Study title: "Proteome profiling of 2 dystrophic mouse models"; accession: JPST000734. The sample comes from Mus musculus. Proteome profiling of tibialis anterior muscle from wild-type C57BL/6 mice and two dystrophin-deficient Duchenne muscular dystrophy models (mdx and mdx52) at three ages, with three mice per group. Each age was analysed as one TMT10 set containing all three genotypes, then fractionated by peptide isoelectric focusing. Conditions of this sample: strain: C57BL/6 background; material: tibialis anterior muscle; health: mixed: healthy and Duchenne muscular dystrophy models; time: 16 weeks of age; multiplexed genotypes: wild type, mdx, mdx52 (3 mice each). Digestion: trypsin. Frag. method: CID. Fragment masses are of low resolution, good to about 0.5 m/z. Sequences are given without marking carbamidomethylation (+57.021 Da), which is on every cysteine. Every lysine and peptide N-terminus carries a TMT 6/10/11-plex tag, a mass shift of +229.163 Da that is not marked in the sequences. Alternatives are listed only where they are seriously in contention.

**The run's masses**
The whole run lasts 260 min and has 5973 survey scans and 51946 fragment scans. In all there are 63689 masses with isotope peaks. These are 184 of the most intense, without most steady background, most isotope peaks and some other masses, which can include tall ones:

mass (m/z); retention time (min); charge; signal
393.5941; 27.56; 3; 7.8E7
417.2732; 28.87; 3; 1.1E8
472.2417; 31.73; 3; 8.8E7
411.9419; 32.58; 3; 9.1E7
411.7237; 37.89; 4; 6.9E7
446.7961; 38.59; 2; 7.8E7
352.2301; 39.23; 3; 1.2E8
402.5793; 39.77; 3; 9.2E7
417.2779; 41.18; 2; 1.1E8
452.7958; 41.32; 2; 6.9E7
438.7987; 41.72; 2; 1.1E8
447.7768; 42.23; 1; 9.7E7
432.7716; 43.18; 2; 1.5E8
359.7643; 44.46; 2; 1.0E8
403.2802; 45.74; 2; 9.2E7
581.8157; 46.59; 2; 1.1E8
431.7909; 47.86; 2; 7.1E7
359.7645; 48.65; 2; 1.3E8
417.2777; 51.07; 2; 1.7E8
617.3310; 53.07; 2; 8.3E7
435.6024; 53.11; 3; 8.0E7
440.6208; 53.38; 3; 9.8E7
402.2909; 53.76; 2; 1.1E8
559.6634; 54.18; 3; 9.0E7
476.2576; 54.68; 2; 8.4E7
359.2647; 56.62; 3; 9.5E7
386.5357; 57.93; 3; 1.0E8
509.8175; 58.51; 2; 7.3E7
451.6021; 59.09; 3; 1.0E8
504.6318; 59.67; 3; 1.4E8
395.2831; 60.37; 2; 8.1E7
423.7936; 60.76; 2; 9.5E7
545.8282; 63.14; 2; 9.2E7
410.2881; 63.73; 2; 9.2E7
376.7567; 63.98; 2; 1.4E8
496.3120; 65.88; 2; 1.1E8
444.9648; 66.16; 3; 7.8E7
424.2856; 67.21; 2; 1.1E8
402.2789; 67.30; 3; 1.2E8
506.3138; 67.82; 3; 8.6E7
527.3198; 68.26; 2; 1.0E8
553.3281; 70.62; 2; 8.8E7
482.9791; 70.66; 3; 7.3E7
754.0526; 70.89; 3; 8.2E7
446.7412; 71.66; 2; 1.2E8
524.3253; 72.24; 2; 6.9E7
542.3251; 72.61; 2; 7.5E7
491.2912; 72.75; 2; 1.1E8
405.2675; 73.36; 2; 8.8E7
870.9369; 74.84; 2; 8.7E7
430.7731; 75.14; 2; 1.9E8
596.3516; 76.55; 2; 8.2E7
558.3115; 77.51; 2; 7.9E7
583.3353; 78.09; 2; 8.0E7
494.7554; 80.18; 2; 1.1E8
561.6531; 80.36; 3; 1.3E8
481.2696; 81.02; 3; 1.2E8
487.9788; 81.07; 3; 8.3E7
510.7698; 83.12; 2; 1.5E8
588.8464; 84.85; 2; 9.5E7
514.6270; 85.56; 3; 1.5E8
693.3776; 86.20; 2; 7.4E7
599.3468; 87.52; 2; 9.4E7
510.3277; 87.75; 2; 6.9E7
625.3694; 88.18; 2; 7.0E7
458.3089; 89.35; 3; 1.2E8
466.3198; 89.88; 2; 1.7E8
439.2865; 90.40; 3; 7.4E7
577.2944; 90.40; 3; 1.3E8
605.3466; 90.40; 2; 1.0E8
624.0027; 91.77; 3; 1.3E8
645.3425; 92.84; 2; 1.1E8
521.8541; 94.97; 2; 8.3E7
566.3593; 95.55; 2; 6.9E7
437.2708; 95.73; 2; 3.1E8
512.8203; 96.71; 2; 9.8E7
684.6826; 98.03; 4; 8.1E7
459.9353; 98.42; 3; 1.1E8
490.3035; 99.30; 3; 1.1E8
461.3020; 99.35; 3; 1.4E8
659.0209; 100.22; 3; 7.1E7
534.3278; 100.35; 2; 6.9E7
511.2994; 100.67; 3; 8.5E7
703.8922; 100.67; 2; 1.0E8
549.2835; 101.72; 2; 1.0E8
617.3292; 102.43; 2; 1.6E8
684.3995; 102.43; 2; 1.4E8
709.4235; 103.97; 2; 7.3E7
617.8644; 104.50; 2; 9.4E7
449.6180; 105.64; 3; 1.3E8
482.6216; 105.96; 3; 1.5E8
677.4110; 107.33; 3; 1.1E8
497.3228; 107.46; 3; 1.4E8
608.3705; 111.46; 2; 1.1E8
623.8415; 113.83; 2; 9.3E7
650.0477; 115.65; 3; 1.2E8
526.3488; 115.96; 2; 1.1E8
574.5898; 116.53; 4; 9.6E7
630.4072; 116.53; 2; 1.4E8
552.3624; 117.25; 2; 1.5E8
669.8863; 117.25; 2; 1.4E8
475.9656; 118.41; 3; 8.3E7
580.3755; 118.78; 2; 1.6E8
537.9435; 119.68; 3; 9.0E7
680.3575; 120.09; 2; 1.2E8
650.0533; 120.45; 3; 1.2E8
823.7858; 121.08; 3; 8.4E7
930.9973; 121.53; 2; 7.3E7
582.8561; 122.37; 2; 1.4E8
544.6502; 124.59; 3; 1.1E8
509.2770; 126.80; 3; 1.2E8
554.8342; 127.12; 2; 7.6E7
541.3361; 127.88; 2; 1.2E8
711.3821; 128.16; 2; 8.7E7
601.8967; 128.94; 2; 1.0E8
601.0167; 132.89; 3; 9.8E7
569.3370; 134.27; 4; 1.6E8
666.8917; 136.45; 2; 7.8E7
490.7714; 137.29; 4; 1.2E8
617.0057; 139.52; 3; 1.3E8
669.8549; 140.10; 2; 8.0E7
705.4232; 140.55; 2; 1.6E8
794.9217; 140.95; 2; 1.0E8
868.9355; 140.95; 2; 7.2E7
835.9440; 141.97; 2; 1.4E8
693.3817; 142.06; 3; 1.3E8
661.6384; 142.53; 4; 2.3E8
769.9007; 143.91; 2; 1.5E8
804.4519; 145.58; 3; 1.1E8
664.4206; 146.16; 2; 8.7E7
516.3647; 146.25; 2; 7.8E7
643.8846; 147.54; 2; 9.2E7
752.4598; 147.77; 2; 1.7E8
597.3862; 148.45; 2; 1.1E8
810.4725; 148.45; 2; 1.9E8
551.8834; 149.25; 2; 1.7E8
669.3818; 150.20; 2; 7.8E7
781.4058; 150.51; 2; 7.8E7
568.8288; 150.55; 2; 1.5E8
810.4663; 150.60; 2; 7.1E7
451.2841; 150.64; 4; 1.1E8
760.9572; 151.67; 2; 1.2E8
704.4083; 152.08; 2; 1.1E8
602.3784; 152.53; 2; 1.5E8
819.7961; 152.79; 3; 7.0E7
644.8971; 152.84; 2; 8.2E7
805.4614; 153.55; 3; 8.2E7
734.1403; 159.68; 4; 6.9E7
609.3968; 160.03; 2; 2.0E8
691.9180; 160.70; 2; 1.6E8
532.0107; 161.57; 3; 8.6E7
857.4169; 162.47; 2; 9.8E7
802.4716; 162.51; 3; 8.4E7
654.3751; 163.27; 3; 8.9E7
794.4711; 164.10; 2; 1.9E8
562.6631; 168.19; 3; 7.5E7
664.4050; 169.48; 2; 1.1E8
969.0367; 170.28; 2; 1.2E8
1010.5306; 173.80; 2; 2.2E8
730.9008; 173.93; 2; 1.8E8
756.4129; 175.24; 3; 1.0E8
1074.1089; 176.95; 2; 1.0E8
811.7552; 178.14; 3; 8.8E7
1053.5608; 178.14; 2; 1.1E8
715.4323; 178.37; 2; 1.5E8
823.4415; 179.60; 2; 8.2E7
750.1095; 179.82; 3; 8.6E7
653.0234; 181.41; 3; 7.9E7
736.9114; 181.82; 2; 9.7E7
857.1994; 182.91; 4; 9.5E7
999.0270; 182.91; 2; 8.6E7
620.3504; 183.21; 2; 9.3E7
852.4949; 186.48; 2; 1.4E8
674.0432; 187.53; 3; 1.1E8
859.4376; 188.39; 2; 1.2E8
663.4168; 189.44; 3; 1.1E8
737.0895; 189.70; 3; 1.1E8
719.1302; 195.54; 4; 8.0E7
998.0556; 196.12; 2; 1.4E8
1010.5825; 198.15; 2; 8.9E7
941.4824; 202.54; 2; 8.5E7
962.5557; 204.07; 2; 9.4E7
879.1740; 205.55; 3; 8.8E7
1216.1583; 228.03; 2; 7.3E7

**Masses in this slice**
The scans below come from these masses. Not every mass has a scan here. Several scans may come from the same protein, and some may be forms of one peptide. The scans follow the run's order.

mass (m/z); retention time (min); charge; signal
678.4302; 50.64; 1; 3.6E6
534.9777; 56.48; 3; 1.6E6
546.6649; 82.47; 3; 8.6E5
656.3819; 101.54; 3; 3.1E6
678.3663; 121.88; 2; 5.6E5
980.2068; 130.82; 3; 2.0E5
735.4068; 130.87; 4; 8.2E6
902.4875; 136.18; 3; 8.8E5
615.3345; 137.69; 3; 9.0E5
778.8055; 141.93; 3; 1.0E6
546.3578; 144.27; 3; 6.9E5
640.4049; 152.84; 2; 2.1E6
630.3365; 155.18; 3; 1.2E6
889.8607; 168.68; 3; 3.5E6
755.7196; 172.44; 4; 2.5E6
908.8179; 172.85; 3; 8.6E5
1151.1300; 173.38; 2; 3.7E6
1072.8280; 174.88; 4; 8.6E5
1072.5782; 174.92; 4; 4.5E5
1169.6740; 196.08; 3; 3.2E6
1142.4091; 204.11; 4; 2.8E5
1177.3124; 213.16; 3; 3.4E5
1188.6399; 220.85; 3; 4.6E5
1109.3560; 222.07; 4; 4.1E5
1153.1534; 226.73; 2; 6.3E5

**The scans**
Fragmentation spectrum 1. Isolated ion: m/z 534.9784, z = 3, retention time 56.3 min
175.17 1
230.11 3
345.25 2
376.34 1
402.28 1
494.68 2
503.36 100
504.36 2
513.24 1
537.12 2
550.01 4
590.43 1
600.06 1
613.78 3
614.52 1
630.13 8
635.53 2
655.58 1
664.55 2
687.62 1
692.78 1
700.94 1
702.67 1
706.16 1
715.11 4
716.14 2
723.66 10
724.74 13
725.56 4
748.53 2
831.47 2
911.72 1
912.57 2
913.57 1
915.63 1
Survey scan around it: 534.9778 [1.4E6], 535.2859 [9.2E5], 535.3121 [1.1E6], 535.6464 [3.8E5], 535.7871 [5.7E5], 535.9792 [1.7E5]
Fragment matches:
a(3) 503.36
y(7)^2+ 537.12
b(6)^2+ 550.01
b(7)^2+ 613.78
y(9)^2+ 630.13
b(9)^2+ 715.11
Best match: DGEPLKQTTR
Assignment confidence: high, 99%
From: Titin (Ttn, A2ASS6)

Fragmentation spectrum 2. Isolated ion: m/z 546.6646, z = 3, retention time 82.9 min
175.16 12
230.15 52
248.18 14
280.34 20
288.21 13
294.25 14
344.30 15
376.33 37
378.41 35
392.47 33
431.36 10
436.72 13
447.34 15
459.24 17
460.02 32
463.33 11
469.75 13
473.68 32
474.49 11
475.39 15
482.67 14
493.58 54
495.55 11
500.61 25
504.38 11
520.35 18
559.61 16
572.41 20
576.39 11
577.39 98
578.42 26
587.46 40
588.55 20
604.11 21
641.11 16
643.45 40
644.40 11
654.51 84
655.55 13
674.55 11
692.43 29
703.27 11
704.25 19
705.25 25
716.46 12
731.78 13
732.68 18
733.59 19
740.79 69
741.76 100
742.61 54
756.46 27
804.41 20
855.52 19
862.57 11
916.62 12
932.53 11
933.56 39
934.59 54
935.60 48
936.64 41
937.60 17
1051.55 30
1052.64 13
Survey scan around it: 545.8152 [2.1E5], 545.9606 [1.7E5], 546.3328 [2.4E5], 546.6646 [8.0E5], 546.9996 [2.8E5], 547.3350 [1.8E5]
Fragment matches:
b(1)^2+ 294.25
y(1) 376.33
b(3)^2+ 392.47
y(2) 463.33
b(4)^2+ 473.68
y(3) 520.35
y(4) 577.39
y(4) M+1 578.42
b(1) 587.46
y(5) 692.43
y(6) 855.52
y(8) 1051.55
y(8) M+1 1052.64
Best match: KPVYDGGSK
Assignment confidence: high, 99%
From: Titin (Ttn, A2ASS6)

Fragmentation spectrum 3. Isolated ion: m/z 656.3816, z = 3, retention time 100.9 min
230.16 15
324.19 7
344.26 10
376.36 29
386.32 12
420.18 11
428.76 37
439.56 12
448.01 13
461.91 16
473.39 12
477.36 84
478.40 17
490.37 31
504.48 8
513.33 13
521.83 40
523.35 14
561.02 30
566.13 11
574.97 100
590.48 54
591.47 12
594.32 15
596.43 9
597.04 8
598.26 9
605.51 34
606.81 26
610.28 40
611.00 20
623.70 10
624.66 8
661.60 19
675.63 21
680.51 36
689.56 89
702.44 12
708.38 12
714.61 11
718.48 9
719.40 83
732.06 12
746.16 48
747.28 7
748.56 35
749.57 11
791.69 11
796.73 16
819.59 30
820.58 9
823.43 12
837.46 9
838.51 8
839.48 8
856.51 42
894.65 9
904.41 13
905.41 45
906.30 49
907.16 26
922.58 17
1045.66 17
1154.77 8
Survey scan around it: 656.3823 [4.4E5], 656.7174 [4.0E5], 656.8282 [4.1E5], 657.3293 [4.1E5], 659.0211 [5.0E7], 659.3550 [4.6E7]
Fragment matches:
y(1) 376.36
b(1) 386.32
b(7)^2+ 461.91
y(2) 477.36
y(2) M+1 478.40
y(8)^2+ or b(3)-NH3 523.35
b(9)^2+ 574.97
y(3) 590.48
y(3) M+1 591.47
b(10)^2+ 610.28
y(4) 661.60
b(12)-H2O^2+ 680.51
b(12)^2+ 689.56
y(12)^2+ 714.61
b(13)^2+ 746.16
y(5) 748.56
y(5) M+1 749.57
y(14)^2+ 791.69
b(14)^2+ 796.73
y(6) 819.59
y(6) M+1 820.58
b(7) 922.58
y(8) 1045.66
Best match: RPGPPSTPEASAITK
Assignment confidence: high, 99%
From: Titin (Ttn, A2ASS6)

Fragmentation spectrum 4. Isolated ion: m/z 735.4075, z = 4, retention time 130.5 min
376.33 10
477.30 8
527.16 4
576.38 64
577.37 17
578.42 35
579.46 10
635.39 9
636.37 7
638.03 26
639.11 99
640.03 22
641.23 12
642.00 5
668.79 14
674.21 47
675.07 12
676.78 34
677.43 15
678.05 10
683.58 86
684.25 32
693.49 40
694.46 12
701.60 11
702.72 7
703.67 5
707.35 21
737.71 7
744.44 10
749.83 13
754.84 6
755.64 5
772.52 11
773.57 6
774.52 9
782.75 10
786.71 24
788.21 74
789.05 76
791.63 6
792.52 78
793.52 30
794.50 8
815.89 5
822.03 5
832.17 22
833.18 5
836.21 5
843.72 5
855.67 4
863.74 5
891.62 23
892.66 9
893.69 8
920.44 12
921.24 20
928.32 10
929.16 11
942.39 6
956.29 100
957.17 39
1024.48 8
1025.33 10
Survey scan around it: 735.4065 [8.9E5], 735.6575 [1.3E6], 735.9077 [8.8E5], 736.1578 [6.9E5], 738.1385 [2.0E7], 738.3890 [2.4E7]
Fragment matches:
y(1) 376.33
y(2) 477.30
b(3) 576.38
b(3) M+1 577.37
y(3) 578.42
y(3) M+1 579.46
b(7)^2+ 639.11
y(15)^3+ 674.21
b(15)^3+ 683.58
y(4) 693.49
y(4) M+1 694.46
a(5) 744.44
b(5) 772.52
b(5) M+1 773.57
y(5)-H2O or y(13)-H2O^2+ 774.52
y(5) 792.52
y(5) M+1 793.52
y(14)^2+ 832.17
b(12)^2+ 863.74
y(6) 891.62
y(6) M+1 892.66
b(13)^2+ 920.44
b(14)^2+ 956.29
Best match: ACDPVFKPGPPTNAHVVDTTK
Assignment confidence: high, 99%
From: Titin (Ttn, A2ASS6)

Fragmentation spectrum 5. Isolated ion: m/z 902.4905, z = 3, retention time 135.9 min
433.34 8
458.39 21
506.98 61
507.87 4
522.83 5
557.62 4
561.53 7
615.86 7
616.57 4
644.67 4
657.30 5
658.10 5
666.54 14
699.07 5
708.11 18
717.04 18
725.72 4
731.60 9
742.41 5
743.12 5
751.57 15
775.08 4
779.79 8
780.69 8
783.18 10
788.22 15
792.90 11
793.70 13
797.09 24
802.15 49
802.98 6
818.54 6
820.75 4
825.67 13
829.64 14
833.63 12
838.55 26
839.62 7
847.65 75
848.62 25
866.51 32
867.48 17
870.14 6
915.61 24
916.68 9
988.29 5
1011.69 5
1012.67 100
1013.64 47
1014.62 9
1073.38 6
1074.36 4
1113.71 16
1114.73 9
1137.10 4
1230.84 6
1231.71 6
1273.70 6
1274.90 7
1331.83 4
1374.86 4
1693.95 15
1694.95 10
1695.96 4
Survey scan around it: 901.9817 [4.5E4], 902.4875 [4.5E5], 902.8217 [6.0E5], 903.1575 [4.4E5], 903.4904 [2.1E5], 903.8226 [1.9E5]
Fragment matches:
y(2) 433.34
b(5)^2+ or y(7)^2+ 458.39
y(8)^2+ 506.98
b(6)^2+ 522.83
y(9)^2+ 557.62
y(3) 561.53
b(7)^2+ 615.86
b(8)^2+ 666.54
b(9)-H2O^2+ 708.11
b(9)^2+ 717.04
y(5) 731.60
b(10)-H2O^2+ 788.22
b(10)^2+ 797.09
y(6) 818.54
b(11)-H2O^2+ 838.55
b(11)^2+ 847.65
y(7) or b(5) 915.61
b(14)^2+ 988.29
y(8) 1012.67
y(8) M+1 1013.64
b(16)^2+ 1073.38
y(9) 1113.71
y(9) M+1 1114.73
b(17)^2+ 1137.10
b(7) 1230.84
b(7) M+1 1231.71
y(10) 1273.70
b(8) 1331.83
y(11) 1374.86
b(11) 1693.95
b(11) M+1 1694.95
Best match: KAAADEWTTCTPPSGLQGK
Assignment confidence: high, 99%
From: Titin (Ttn, A2ASS6)

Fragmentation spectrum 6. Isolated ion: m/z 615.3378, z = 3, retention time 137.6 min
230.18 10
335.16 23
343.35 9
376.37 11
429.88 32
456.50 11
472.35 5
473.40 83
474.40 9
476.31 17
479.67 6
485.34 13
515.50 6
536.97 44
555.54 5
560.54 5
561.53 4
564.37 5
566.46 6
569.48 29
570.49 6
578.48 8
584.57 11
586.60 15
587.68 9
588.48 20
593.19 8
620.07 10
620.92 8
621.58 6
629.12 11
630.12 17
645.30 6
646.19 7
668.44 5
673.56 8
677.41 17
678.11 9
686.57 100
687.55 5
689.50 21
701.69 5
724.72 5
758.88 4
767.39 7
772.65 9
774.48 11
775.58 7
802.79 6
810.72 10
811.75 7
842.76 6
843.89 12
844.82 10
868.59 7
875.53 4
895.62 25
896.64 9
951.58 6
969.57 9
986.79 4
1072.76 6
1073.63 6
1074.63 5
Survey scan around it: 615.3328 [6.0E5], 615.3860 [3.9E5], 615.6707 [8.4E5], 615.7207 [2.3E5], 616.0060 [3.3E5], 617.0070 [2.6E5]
Fragment matches:
y(1) 376.37
y(2) 473.40
y(2) M+1 474.40
b(7)-H2O^2+ 476.31
b(7)^2+ 485.34
b(8)-H2O^2+ or b(3) 569.48
b(8)^2+ 578.48
y(3) 588.48
b(9)-H2O^2+ 620.07
b(9)^2+ 629.12
b(4) 668.44
b(10)-H2O^2+ 677.41
b(10)^2+ 686.57
y(4) 689.50
b(6) 868.59
y(5) 875.53
b(7)-H2O 951.58
b(7) 969.57
Best match: HDSVSLTWTDPK
Assignment confidence: high, 99%
From: Titin (Ttn, A2ASS6)

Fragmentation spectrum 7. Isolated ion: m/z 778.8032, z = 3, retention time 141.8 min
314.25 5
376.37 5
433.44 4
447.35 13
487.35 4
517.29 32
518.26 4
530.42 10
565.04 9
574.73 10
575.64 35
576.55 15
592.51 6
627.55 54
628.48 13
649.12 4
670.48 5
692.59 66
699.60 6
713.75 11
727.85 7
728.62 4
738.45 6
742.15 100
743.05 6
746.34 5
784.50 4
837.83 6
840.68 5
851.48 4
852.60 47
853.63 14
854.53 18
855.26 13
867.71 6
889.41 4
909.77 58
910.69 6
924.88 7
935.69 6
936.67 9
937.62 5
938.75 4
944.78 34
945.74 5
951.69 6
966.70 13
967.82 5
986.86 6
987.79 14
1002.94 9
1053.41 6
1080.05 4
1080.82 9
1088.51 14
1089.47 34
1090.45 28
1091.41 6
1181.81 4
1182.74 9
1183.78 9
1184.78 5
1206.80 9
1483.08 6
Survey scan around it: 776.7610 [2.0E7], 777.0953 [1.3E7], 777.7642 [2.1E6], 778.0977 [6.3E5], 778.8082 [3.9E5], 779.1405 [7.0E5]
Fragment matches:
y(4)^2+ 314.25
y(1) 376.37
y(2) 433.44
b(3) 517.29
b(3) M+1 518.26
y(3) 530.42
y(12)^3+ 574.73
b(7)^2+ 592.51
y(4) 627.55
y(4) M+1 628.48
b(9)^2+ 692.59
y(5)-NH3 738.45
b(10)^2+ 742.15
y(6) 852.60
y(6) M+1 853.63
b(12)^2+ 854.53
y(13)^2+ 909.77
y(15)^2+ 1002.94
y(8) 1080.82
b(10) 1483.08
Best match: TADPIKVAEVPQPPGK
Assignment confidence: high, 99%
From: Titin (Ttn, A2ASS6)

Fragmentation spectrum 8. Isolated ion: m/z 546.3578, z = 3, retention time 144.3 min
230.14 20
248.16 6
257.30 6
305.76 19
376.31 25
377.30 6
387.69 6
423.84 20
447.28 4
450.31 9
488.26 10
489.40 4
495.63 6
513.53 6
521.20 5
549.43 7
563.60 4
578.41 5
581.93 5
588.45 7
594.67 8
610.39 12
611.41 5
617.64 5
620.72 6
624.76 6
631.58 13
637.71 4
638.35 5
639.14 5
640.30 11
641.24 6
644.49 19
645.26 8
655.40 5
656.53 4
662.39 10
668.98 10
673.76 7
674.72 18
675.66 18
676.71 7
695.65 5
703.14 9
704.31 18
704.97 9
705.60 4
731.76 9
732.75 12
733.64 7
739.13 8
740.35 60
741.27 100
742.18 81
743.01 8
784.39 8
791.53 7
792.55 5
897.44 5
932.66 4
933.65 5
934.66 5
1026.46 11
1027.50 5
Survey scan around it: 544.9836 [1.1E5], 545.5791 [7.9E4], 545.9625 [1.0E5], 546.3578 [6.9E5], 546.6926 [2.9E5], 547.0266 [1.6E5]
Fragment matches:
y(1) 376.31
y(1) M+1 377.30
y(3)^2+ 423.84
b(2) 450.31
y(4)^2+ 488.26
b(3) 549.43
y(6)^2+ 594.67
b(7)^2+ 631.58
b(4)-H2O 644.49
b(4) 662.39
b(5) 791.53
Best match: GYVIELKK
Assignment confidence: high, 99%
From: Titin (Ttn, A2ASS6)

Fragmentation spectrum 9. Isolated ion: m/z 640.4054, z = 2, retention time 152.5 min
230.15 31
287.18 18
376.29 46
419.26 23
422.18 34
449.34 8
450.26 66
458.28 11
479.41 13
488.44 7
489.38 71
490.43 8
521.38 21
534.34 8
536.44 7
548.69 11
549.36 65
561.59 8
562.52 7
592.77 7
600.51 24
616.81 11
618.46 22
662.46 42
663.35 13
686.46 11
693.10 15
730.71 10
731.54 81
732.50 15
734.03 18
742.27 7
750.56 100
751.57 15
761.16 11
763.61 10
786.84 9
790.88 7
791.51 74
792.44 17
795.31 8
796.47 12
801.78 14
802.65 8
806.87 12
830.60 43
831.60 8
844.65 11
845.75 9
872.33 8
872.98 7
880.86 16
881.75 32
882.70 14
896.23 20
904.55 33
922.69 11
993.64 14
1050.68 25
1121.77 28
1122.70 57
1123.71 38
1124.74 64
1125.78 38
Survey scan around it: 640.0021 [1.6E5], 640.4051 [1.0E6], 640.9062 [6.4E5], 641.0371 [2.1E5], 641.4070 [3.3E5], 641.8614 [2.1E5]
Compared with scan 8, the neutral mass is about 357.26 Da lighter. The peaks in common include scan 8's b(2), b(3), b(4), b(5) and y(1).
Fragment matches:
b(1) 287.18
y(1) 376.29
a(2) 422.18
b(2) 450.26
y(6)-H2O^2+ 488.44
y(2) 489.38
y(2) M+1 490.43
a(3) 521.38
b(3) 549.36
y(3)-H2O 600.51
y(3) 618.46
b(4) 662.46
b(4) M+1 663.35
y(4) 731.54
y(4) M+1 732.50
b(5) 791.51
b(5) M+1 792.44
y(5) 830.60
y(5) M+1 831.60
b(6) 904.55
y(6) 993.64
Best match: GYVIELK
Assignment confidence: high, 99%
From: Titin (Ttn, A2ASS6)

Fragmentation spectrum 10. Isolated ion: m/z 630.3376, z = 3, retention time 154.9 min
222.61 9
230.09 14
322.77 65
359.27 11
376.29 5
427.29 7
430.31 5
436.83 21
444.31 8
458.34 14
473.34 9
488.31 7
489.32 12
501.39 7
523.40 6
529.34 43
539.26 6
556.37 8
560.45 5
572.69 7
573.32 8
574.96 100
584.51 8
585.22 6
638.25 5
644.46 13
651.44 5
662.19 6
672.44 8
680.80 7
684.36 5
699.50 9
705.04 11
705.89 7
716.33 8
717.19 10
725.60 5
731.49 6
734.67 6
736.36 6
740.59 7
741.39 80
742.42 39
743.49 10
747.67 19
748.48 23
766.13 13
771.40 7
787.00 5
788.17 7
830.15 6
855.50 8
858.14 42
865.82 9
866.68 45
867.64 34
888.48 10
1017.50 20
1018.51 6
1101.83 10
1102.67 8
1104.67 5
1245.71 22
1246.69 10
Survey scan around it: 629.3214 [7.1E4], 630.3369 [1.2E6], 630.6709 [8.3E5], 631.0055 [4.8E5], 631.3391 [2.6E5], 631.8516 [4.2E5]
Fragment matches:
y(3)^2+ 222.61
y(5)^2+ 322.77
b(1) 359.27
y(3)-NH3 427.29
a(2) 430.31
y(7)^2+ 436.83
y(3) 444.31
b(2) 458.34
b(3) 529.34
y(4)-NH3 556.37
y(4) 573.32
y(9)^2+ 574.96
y(5) 644.46
y(11)^2+ 680.80
y(12)^2+ 716.33
b(5) 741.39
b(5) M+1 742.42
y(13)^2+ 766.13
y(7)-NH3 855.50
b(13)^2+ 858.14
b(6) 888.48
b(7) 1017.50
b(7) M+1 1018.51
b(9) 1245.71
b(9) M+1 1246.69
Best match: EVAPDFELDAELRR
Assignment confidence: high, 99%
From: Titin (Ttn, A2ASS6)

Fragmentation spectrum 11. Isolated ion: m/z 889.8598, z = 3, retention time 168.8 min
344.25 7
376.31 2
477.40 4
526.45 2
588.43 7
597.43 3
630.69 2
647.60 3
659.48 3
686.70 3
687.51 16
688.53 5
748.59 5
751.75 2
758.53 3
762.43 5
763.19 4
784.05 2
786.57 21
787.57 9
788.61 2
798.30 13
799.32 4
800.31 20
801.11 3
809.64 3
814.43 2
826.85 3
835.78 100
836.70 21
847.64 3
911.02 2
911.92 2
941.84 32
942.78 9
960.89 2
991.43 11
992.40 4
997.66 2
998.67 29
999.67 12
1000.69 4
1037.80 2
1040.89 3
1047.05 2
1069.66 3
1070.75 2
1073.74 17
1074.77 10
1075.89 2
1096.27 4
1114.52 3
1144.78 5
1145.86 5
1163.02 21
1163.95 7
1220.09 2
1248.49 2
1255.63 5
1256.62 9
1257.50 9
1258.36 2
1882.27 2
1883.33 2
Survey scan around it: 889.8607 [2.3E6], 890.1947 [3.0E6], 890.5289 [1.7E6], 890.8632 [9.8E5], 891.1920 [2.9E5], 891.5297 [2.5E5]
Fragment matches:
b(1) 344.25
y(1) 376.31
y(2) 477.40
b(3) 588.43
y(4) 647.60
a(4) 659.48
b(4) 687.51
b(4) M+1 688.53
y(5) 748.59
y(10)^2+ 751.75
a(5) 758.53
b(5) 786.57
b(5) M+1 787.57
b(11)^2+ 798.30
y(11)^2+ 800.31
y(12)^2+ 835.78
y(6) 847.64
b(13)^2+ 911.02
y(14)^2+ 941.84
b(14)^2+ 960.89
y(15)^2+ 991.43
b(7) 998.67
b(7) M+1 999.67
b(16)-H2O^2+ 1037.80
y(16)^2+ 1040.89
b(8) 1069.66
b(8) M+1 1070.75
y(8) 1073.74
y(8) M+1 1074.77
b(17)^2+ 1096.27
y(17)^2+ 1114.52
y(9) 1144.78
y(18)^2+ 1163.02
y(14) 1882.27
y(14) M+1 1883.33
Best match: NPFVVPDAPKAPEVTAVTK
Assignment confidence: high, 99%
From: Titin (Ttn, A2ASS6)

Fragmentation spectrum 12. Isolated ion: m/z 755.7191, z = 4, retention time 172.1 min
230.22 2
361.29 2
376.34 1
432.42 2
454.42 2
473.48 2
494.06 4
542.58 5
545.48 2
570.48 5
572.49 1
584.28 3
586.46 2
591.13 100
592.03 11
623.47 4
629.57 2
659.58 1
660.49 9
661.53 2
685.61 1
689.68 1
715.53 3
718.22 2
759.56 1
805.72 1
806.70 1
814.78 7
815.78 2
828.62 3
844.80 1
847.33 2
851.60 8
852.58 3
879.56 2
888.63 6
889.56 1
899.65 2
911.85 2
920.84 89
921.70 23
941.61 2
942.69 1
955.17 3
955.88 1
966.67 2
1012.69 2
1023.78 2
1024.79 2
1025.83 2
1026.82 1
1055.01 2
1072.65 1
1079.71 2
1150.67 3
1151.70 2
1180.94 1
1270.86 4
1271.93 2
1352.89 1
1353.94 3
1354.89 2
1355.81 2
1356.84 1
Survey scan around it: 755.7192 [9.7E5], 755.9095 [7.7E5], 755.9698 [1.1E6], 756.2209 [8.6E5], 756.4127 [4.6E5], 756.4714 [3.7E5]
Fragment matches:
y(5)^2+ 494.06
y(6)^2+ 542.58
y(10)^3+ 584.28
y(7)^2+ 591.13
y(4) 629.57
y(12)^3+ 660.49
b(5) 715.53
b(11)^2+ 814.78
b(6) 828.62
b(13)-H2O^2+ 911.85
b(13)^2+ 920.84
b(7) 941.61
b(7) M+1 942.69
b(10) 1270.86
b(10) M+1 1271.93
Best match: TAAIEIITLDKPDPPKGPVK
Assignment confidence: high, 99%
From: Titin (Ttn, A2ASS6)

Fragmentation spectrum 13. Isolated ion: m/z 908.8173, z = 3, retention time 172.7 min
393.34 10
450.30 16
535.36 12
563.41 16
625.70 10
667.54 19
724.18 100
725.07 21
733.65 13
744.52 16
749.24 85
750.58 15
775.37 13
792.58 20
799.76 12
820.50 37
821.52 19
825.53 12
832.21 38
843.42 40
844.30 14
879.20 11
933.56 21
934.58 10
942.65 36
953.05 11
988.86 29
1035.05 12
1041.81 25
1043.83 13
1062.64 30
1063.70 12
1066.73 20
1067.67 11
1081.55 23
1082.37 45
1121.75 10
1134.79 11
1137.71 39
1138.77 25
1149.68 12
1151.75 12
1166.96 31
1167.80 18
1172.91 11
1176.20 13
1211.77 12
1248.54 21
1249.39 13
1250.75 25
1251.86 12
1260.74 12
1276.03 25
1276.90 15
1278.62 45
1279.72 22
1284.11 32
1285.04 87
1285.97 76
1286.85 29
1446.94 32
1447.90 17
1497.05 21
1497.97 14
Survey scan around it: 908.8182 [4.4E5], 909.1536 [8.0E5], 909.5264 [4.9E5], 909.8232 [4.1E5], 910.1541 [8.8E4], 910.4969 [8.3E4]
Fragment matches:
b(1) 393.34
b(2) 450.30
a(3) 535.36
b(3) 563.41
y(10)^2+ 724.18
y(4) 792.58
b(6) 820.50
b(6) M+1 821.52
y(12)^2+ 832.21
b(7) 933.56
b(7) M+1 934.58
y(14)^2+ 953.05
y(15)^2+ 988.86
b(8) 1062.64
b(8) M+1 1063.70
y(6) 1066.73
y(6) M+1 1067.67
y(17)^2+ 1081.55
y(7) 1137.71
y(7) M+1 1138.77
b(9) 1149.68
y(19)^2+ 1166.96
y(8) 1250.75
y(8) M+1 1251.86
b(10)-H2O 1260.74
b(19)^2+ 1276.03
b(10) 1278.62
b(10) M+1 1279.72
y(10) 1446.94
y(10) M+1 1447.90
Best match: YGIGEALESEPVIACNPYKR
Assignment confidence: high, 99%
From: Titin (Ttn, A2ASS6)

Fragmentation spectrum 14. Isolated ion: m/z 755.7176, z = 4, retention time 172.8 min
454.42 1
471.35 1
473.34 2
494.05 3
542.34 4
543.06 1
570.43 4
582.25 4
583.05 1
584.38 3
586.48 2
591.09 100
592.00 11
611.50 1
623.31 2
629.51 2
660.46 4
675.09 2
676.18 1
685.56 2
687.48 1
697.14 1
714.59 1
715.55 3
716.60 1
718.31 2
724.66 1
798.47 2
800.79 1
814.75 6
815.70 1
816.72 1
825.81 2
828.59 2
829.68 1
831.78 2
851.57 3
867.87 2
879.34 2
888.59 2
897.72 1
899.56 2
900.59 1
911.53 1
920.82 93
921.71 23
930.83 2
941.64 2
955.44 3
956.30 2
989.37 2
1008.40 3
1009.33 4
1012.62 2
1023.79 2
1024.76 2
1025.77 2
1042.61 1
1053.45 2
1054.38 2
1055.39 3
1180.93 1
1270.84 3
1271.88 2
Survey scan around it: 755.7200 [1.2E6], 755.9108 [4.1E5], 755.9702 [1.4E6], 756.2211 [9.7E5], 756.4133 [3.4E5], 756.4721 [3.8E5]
The same precursor as scan 12. The peaks in common include scan 12's b(5), b(6), b(10), b(11)^2+, b(13)^2+, y(4), y(5)^2+ and y(7)^2+.
Fragment matches:
y(5)^2+ 494.05
y(7)^2+ 591.09
y(4) 629.51
b(5) 715.55
b(5) M+1 716.60
b(11)^2+ 814.75
b(6) 828.59
b(6) M+1 829.68
b(13)^2+ 920.82
b(10) 1270.84
b(10) M+1 1271.88
Best match: TAAIEIITLDKPDPPKGPVK
Assignment confidence: high, 99%
From: Titin (Ttn, A2ASS6)

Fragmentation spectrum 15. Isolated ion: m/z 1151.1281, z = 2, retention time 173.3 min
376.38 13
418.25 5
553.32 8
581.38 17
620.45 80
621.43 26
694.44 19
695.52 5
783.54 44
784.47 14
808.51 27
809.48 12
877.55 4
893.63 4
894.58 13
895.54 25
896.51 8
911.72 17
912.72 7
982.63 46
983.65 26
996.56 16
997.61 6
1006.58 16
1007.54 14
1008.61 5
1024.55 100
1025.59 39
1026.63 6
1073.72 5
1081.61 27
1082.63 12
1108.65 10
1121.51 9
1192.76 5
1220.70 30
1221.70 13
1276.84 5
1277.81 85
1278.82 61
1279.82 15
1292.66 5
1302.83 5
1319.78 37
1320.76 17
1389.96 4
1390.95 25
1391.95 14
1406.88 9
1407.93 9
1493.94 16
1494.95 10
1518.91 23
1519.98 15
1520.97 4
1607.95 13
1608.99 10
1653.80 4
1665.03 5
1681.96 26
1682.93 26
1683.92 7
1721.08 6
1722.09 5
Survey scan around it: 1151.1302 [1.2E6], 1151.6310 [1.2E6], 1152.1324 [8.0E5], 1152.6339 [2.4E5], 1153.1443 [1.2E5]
Fragment matches:
y(1) 376.38
b(2) 418.25
a(3) 553.32
b(3) 581.38
y(3) 620.45
y(3) M+1 621.43
b(4) 694.44
b(4) M+1 695.52
y(4) 783.54
y(4) M+1 784.47
b(5) 808.51
b(5) M+1 809.48
b(6)-H2O 877.55
y(5)-H2O 893.63
y(5)-NH3 894.58
b(6) 895.54
b(6) M+1 896.51
y(5) 911.72
y(5) M+1 912.72
y(6) 982.63
y(6) M+1 983.65
a(7) 996.56
b(7)-H2O 1006.58
b(7) 1024.55
b(7) M+1 1025.59
y(7) 1081.61
y(7) M+1 1082.63
b(8) 1121.51
a(9) 1192.76
b(9) 1220.70
b(9) M+1 1221.70
y(9) 1277.81
y(9) M+1 1278.82
b(10)-NH3 1302.83
b(10) 1319.78
b(10) M+1 1320.76
y(10)-NH3 1389.96
b(11) 1390.95
b(11) M+1 1391.95
y(10) 1406.88
y(10) M+1 1407.93
y(11) 1493.94
y(11) M+1 1494.95
b(12) 1518.91
b(12) M+1 1519.98
y(12) 1607.95
y(12) M+1 1608.99
b(13)-NH3 1665.03
b(13) 1681.96
b(13) M+1 1682.93
y(13) 1721.08
y(13) M+1 1722.09
Best match: STYLNSEPVVAQYPFK
Assignment confidence: high, 99%
From: Titin (Ttn, A2ASS6)

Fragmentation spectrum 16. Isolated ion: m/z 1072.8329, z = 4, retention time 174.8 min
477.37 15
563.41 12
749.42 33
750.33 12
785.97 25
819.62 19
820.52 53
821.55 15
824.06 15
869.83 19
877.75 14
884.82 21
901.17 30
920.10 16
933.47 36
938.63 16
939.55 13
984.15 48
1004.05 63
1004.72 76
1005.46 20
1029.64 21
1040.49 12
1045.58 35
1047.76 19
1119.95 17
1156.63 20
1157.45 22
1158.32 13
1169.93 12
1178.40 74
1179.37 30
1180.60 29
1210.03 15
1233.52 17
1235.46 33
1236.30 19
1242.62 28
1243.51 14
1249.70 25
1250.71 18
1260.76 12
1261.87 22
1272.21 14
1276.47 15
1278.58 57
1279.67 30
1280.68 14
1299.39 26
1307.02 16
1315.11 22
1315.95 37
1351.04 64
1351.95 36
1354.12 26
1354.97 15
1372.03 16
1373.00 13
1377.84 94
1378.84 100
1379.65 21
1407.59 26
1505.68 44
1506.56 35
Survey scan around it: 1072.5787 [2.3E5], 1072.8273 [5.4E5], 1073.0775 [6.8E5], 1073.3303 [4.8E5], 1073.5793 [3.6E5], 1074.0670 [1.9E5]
Fragment matches:
y(2) 477.37
b(3) 563.41
b(5) 749.42
b(5) M+1 750.33
y(6) 819.62
b(6) 820.52
b(6) M+1 821.55
y(19)^3+ 824.06
b(7) 933.47
y(22)^3+ 938.63
y(24)^3+ 1004.05
y(8) 1045.58
y(18)^2+ 1178.40
y(10) or b(31)^3+ 1233.52
y(19)^2+ 1235.46
y(31)^3+ 1242.62
b(10) 1278.58
b(10) M+1 1279.67
y(20)^2+ 1315.11
y(21)^2+ 1351.04
y(22)^2+ 1407.59
y(24)^2+ 1505.68
Best match: YGIGEALESEPVIACNPYKRPGPPSTPEASAITK isolated at M+1
Assignment confidence: low, 60%
Not ruled out: YGIGEALESEPVIACN[Deamidated]PYKRPGPPSTPEASAITK - very low, 25%
Either deamidation, or the instrument picked a heavier isotope.
From: Titin (Ttn, A2ASS6)

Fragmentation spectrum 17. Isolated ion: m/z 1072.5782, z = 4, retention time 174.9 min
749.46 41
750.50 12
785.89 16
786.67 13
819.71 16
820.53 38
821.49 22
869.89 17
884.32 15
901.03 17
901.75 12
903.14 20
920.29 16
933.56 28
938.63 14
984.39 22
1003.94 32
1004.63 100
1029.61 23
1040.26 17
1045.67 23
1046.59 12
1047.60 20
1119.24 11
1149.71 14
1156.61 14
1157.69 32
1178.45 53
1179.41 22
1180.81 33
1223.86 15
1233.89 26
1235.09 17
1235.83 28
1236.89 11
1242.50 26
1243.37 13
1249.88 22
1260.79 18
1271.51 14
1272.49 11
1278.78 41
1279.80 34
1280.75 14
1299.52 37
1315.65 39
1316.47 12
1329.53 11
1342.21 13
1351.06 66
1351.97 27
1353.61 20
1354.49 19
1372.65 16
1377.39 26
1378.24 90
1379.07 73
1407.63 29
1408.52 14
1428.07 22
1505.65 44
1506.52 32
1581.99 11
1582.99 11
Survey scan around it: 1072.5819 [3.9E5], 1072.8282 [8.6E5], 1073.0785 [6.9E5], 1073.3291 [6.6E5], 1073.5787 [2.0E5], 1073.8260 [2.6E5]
Compared with scan 13, this peptide measures about 1562.85 Da heavier. Recurring here: scan 13's b(6), b(7), b(9) and b(10). Shifted by that mass, divided by the ion's charge: scan 13's y(10)^2+ to 1505.65 (y(24)^2+ here).
Fragment matches:
b(5) 749.46
b(5) M+1 750.50
y(6) 819.71
b(6) 820.53
b(6) M+1 821.49
b(7) 933.56
y(24)^3+ 1003.94
y(8) 1045.67
y(8) M+1 1046.59
b(9) 1149.71
y(18)^2+ 1178.45
y(10) 1233.89
y(10) M+1 1235.09
b(10) 1278.78
b(10) M+1 1279.80
y(20)^2+ 1315.65
y(21)^2+ 1351.06
y(22)^2+ 1407.63
y(24)^2+ 1505.65
y(14) 1581.99
y(14) M+1 1582.99
Best match: YGIGEALESEPVIACNPYKRPGPPSTPEASAITK
Assignment confidence: high, 99%
From: Titin (Ttn, A2ASS6)

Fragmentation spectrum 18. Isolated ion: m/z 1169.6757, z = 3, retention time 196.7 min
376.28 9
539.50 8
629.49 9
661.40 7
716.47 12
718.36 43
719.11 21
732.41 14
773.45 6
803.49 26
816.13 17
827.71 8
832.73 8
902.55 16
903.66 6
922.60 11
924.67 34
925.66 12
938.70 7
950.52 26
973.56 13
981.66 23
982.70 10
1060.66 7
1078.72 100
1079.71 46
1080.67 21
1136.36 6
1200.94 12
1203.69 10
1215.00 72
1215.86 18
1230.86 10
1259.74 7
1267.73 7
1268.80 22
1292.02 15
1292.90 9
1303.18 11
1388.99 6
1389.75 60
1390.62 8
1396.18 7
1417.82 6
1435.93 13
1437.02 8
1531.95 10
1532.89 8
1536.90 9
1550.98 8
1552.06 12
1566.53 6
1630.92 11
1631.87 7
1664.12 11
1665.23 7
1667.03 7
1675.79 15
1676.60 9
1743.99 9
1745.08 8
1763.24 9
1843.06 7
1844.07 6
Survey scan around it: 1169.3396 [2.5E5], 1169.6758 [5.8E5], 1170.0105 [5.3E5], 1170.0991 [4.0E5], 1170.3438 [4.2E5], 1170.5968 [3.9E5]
Fragment matches:
y(1) 376.28
y(4) 629.49
b(5) 716.47
y(10)^2+ 718.36
b(6) 773.45
y(6) 827.71
y(12)^2+ 832.73
b(7) 902.55
b(7) M+1 903.66
b(16)^2+ 922.60
y(7) 924.67
y(7) M+1 925.66
y(14)^2+ 938.70
b(8) 973.56
y(8) 981.66
y(8) M+1 982.70
y(9)-H2O 1060.66
y(9) 1078.72
y(9) M+1 1079.71
b(10) 1203.69
b(19)^2+ 1215.00
y(20)^2+ 1267.73
y(21)^2+ 1303.18
b(23)^2+ 1389.75
y(23)^2+ 1396.18
b(12) 1417.82
y(10) 1435.93
y(10) M+1 1437.02
y(11) 1550.98
b(27)^2+ 1566.53
y(12) 1664.12
y(12) M+1 1665.23
y(13) 1763.24
b(16) 1844.07
Best match: LTNSAGEATETLN[Deamidated]VIVLDKPGPPTGPVK
Assignment confidence: low, 60%
Not ruled out: LTNSAGEATETLNVIVLDKPGPPTGPVK isolated at M+1 - very low, 30%
Either deamidation, or the instrument picked a heavier isotope.
From: Titin (Ttn, A2ASS6)

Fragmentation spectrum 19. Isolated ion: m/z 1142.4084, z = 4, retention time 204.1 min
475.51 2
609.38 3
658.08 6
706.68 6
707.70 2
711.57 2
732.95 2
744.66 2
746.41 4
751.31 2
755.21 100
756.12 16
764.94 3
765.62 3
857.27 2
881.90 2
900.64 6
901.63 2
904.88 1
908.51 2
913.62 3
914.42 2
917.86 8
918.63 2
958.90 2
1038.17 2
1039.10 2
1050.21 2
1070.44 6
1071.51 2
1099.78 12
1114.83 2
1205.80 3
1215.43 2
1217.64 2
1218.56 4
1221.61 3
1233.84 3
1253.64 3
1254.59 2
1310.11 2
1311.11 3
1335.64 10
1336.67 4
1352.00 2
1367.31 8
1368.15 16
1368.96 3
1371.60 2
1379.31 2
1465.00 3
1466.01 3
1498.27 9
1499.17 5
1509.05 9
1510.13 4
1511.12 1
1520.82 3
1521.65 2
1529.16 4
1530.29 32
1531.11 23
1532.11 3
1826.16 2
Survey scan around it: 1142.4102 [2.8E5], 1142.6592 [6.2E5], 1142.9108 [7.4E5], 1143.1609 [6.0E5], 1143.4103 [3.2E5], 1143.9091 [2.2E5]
Fragment matches:
y(10)^2+ 658.08
y(11)^2+ 706.68
y(12)^2+ 755.21
y(8) 900.64
y(8) M+1 901.63
b(14)^2+ 913.62
y(15)^2+ 917.86
b(17)^2+ 1070.44
b(9) 1114.83
y(21)-H2O^2+ 1205.80
b(21)^2+ 1253.64
b(22)^2+ 1310.11
b(23)^2+ 1367.31
y(12) 1509.05
y(12) M+1 1510.13
b(11) 1529.16
b(26)^2+ 1530.29
b(14) 1826.16
Best match: VM[Oxidation]AINLAGVGKPSLPSEPVVALDPIDPPGKPEVISVTR
Assignment confidence: fairly high, 90%
From: Titin (Ttn, A2ASS6)

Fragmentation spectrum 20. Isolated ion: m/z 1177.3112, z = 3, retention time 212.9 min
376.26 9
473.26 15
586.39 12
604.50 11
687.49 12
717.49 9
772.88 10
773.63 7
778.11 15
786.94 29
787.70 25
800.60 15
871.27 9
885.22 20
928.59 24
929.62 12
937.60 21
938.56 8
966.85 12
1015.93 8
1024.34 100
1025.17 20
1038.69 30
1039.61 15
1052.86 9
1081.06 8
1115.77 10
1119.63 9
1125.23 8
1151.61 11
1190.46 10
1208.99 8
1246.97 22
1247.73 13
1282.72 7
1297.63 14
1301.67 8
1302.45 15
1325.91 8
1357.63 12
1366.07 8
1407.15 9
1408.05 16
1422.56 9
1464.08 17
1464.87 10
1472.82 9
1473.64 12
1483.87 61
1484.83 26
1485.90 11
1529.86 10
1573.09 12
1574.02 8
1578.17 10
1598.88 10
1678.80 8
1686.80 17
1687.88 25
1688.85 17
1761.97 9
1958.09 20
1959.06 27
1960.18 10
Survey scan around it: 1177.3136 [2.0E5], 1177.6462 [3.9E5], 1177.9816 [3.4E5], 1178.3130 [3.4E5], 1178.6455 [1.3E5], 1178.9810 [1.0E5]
Fragment matches:
y(1) 376.26
b(2) 473.26
b(3) 586.39
y(3) 604.50
b(4) 687.49
y(4) 717.49
y(17)^3+ 772.88
b(9)^2+ 786.94
b(11)^2+ 885.22
b(6) 928.59
b(6) M+1 929.62
y(6) 937.60
y(6) M+1 938.56
b(12)^2+ 966.85
b(13)-NH3^2+ 1015.93
b(13)^2+ 1024.34
y(7) 1038.69
y(7) M+1 1039.61
b(14)^2+ 1052.86
b(15)^2+ 1081.06
b(16)-H2O^2+ 1115.77
y(8) 1151.61
b(17)^2+ 1190.46
y(18)^2+ 1208.99
b(18)^2+ 1246.97
y(9) 1282.72
b(19)^2+ 1297.63
y(19)^2+ 1301.67
b(20)^2+ 1325.91
y(20)^2+ 1366.07
b(21)^2+ 1407.15
y(21)^2+ 1422.56
b(22)^2+ or y(22)-H2O^2+ 1464.08
y(22)^2+ 1472.82
y(12) 1483.87
y(12) M+1 1484.83
b(9) 1573.09
b(9) M+1 1574.02
b(24)^2+ 1578.17
y(13) 1598.88
y(14) 1761.97
y(16) 1958.09
y(16) M+1 1959.06
Best match: NEITLQWTKPVYDGGSMITGYIVEK
Assignment confidence: high, 99%
From: Titin (Ttn, A2ASS6)

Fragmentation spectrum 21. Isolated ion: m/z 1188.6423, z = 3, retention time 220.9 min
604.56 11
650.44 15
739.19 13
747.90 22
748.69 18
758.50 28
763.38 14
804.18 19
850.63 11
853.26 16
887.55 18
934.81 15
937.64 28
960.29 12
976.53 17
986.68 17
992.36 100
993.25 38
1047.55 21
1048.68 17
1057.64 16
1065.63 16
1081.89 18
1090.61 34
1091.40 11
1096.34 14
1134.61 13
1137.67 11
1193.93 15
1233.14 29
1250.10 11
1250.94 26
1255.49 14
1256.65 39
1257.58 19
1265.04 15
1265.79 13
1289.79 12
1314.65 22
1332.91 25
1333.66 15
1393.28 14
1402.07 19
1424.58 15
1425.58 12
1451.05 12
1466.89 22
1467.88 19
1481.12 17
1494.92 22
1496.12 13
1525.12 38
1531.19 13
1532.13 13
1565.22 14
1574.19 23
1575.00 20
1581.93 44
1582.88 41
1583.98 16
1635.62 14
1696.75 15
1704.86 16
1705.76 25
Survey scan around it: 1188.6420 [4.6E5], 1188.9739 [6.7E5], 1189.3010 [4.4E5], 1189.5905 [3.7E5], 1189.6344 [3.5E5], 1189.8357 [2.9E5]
Fragment matches:
y(3) 604.56
b(4) 650.44
b(6) 850.63
b(11)^2+ 853.26
b(12)^2+ or y(20)^3+ 934.81
y(6) 937.64
b(13)^2+ 992.36
y(7) 1065.63
b(8) 1137.67
b(17)^2+ 1193.93
y(18)^2+ 1265.04
y(9)-H2O 1289.79
b(21)^2+ 1424.58
y(10) 1467.88
b(22)^2+ 1481.12
b(9) 1494.92
y(11) 1525.12
y(12) 1581.93
y(12) M+1 1582.88
Best match: SSVFLSWTKPIYDGGCEIQGYIVEK
Assignment confidence: high, 99%
From: Titin (Ttn, A2ASS6)

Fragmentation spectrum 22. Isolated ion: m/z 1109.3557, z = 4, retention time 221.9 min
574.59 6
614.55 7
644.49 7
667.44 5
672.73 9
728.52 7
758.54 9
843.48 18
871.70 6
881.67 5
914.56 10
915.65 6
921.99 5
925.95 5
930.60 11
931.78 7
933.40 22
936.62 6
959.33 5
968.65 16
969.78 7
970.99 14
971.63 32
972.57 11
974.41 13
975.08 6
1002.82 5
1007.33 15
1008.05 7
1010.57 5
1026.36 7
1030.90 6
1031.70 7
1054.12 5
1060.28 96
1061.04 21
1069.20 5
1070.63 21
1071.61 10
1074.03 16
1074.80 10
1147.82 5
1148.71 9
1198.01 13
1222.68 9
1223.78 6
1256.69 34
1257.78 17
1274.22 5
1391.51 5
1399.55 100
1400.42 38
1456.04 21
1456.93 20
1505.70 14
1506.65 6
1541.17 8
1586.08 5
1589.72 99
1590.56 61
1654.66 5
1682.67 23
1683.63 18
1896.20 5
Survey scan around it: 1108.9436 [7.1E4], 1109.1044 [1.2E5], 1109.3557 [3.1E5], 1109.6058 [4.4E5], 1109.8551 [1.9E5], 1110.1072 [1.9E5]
Fragment matches:
b(4) 614.55
y(5) 644.49
b(5) 728.52
b(6) 843.48
b(7) 914.56
b(7) M+1 915.65
y(22)^3+ 933.40
y(23)^3+ 970.99
b(8) 971.63
b(8) M+1 972.57
b(18)^2+ 974.41
y(26)^3+ 1060.28
b(9) 1070.63
b(9) M+1 1071.61
y(16)^2+ 1074.03
y(9) 1148.71
y(31)^3+ 1198.01
b(11) 1256.69
b(11) M+1 1257.78
y(33)^3+ 1274.22
y(22)^2+ 1399.55
y(23)^2+ 1456.04
y(24)^2+ or b(14)-H2O 1505.70
y(25)^2+ 1541.17
b(27)^2+ 1586.08
y(26)^2+ 1589.72
y(28)^2+ 1682.67
Best match: ISAINDAGVGEPAVIPNVEIVEKEVAPDFELDAELRR isolated at M+1
Assignment confidence: very low, 35%
Not ruled out: ISAINDAGVGEPAVIPN[Deamidated]VEIVEKEVAPDFELDAELRR - very low, 35%
Either deamidation, or the instrument picked a heavier isotope.
From: Titin (Ttn, A2ASS6), if the peptide is right

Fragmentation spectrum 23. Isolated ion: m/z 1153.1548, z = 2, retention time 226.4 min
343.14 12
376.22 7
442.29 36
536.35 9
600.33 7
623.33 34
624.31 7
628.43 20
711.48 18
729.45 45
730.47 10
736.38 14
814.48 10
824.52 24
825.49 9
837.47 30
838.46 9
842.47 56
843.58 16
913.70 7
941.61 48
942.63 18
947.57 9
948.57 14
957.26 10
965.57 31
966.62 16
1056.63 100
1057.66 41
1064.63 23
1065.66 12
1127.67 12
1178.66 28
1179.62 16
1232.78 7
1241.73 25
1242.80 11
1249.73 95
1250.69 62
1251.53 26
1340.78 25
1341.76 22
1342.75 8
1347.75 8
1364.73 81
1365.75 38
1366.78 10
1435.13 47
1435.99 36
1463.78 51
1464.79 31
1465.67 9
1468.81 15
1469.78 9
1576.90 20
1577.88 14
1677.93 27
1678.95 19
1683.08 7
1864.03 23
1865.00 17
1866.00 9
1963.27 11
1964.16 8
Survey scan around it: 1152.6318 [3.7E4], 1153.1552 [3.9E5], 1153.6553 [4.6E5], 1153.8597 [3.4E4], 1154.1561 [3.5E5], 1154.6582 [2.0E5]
Fragment matches:
b(1) 343.14
y(1) 376.22
b(2) 442.29
y(2) 536.35
a(3) 600.33
y(3) 623.33
y(3) M+1 624.31
b(3) 628.43
b(4)-H2O 711.48
b(4) 729.45
b(4) M+1 730.47
y(4) 736.38
a(5) 814.48
b(5)-H2O 824.52
b(5)-H2O M+1 825.49
y(5) 837.47
y(5) M+1 838.46
b(5) 842.47
b(5) M+1 843.58
a(6) 913.70
b(6) 941.61
b(6) M+1 942.63
y(6)-H2O 947.57
y(6)-NH3 948.57
y(6) 965.57
y(6) M+1 966.62
b(7) 1056.63
b(7) M+1 1057.66
y(7) 1064.63
y(7) M+1 1065.66
b(8) 1127.67
y(8) 1178.66
y(8) M+1 1179.62
y(9)-NH3 1232.78
b(9) 1241.73
b(9) M+1 1242.80
y(9) 1249.73
y(9) M+1 1250.69
b(10) 1340.78
b(10) M+1 1341.76
y(10)-NH3 1347.75
y(10) 1364.73
y(10) M+1 1365.75
y(11) 1463.78
y(11) M+1 1464.79
b(11) 1468.81
b(11) M+1 1469.78
y(12) 1576.90
y(12) M+1 1577.88
y(13) 1677.93
y(13) M+1 1678.95
b(13) 1683.08
y(14) 1864.03
y(14) M+1 1865.00
Best match: LVWTLVDANVQTLSCK
Assignment confidence: high, 99%
From: Titin (Ttn, A2ASS6)

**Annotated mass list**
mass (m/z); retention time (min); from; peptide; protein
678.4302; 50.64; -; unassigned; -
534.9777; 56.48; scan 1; DGEPLKQTTR; Ttn
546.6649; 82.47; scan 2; KPVYDGGSK; Ttn
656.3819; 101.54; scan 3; RPGPPSTPEASAITK; Ttn
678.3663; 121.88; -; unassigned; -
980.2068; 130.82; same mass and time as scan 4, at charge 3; ACDPVFKPGPPTNAHVVDTTK; Ttn
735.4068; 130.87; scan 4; ACDPVFKPGPPTNAHVVDTTK; Ttn
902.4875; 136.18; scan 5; KAAADEWTTCTPPSGLQGK; Ttn
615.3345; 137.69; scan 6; HDSVSLTWTDPK; Ttn
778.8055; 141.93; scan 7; TADPIKVAEVPQPPGK; Ttn
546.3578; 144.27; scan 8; GYVIELKK; Ttn
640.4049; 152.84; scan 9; GYVIELK; Ttn
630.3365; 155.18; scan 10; EVAPDFELDAELRR; Ttn
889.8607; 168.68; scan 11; NPFVVPDAPKAPEVTAVTK; Ttn
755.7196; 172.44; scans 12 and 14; TAAIEIITLDKPDPPKGPVK; Ttn
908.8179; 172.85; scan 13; YGIGEALESEPVIACNPYKR; Ttn
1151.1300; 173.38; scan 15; STYLNSEPVVAQYPFK; Ttn
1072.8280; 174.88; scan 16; YGIGEALESEPVIACNPYKRPGPPSTPEASAITK isolated at M+1 (uncertain); Ttn
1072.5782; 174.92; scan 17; YGIGEALESEPVIACNPYKRPGPPSTPEASAITK; Ttn
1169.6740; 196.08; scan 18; LTNSAGEATETLN[Deamidated]VIVLDKPGPPTGPVK (uncertain); Ttn
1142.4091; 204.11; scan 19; VM[Oxidation]AINLAGVGKPSLPSEPVVALDPIDPPGKPEVISVTR; Ttn
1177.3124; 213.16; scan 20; NEITLQWTKPVYDGGSMITGYIVEK; Ttn
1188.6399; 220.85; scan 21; SSVFLSWTKPIYDGGCEIQGYIVEK; Ttn
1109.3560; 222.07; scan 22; ISAINDAGVGEPAVIPNVEIVEKEVAPDFELDAELRR isolated at M+1 (only a guess); Ttn, if the peptide is right
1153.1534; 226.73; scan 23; LVWTLVDANVQTLSCK; Ttn

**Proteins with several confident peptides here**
- Scans 1, 2, 3, 4, 5, 6, 7, 8, 9, 10, 11, 12, 13, 14, 15, 16, 17, 18, 19, 20, 21 and 23: 20 peptides of Titin (Ttn, A2ASS6). These scans cover residues 21978-21989, 22039-22076, 22560-22573, 24011-24038, 24113-24128, 24471-24486, 24521-24539, 24641-24665, 24910-24925, 25101-25120, 25324-25348, 25702-25722, 26137-26146, 26414-26422, 26671-26704 and 26825-26850 of its 35213 residues. Scan 22 may belong here too.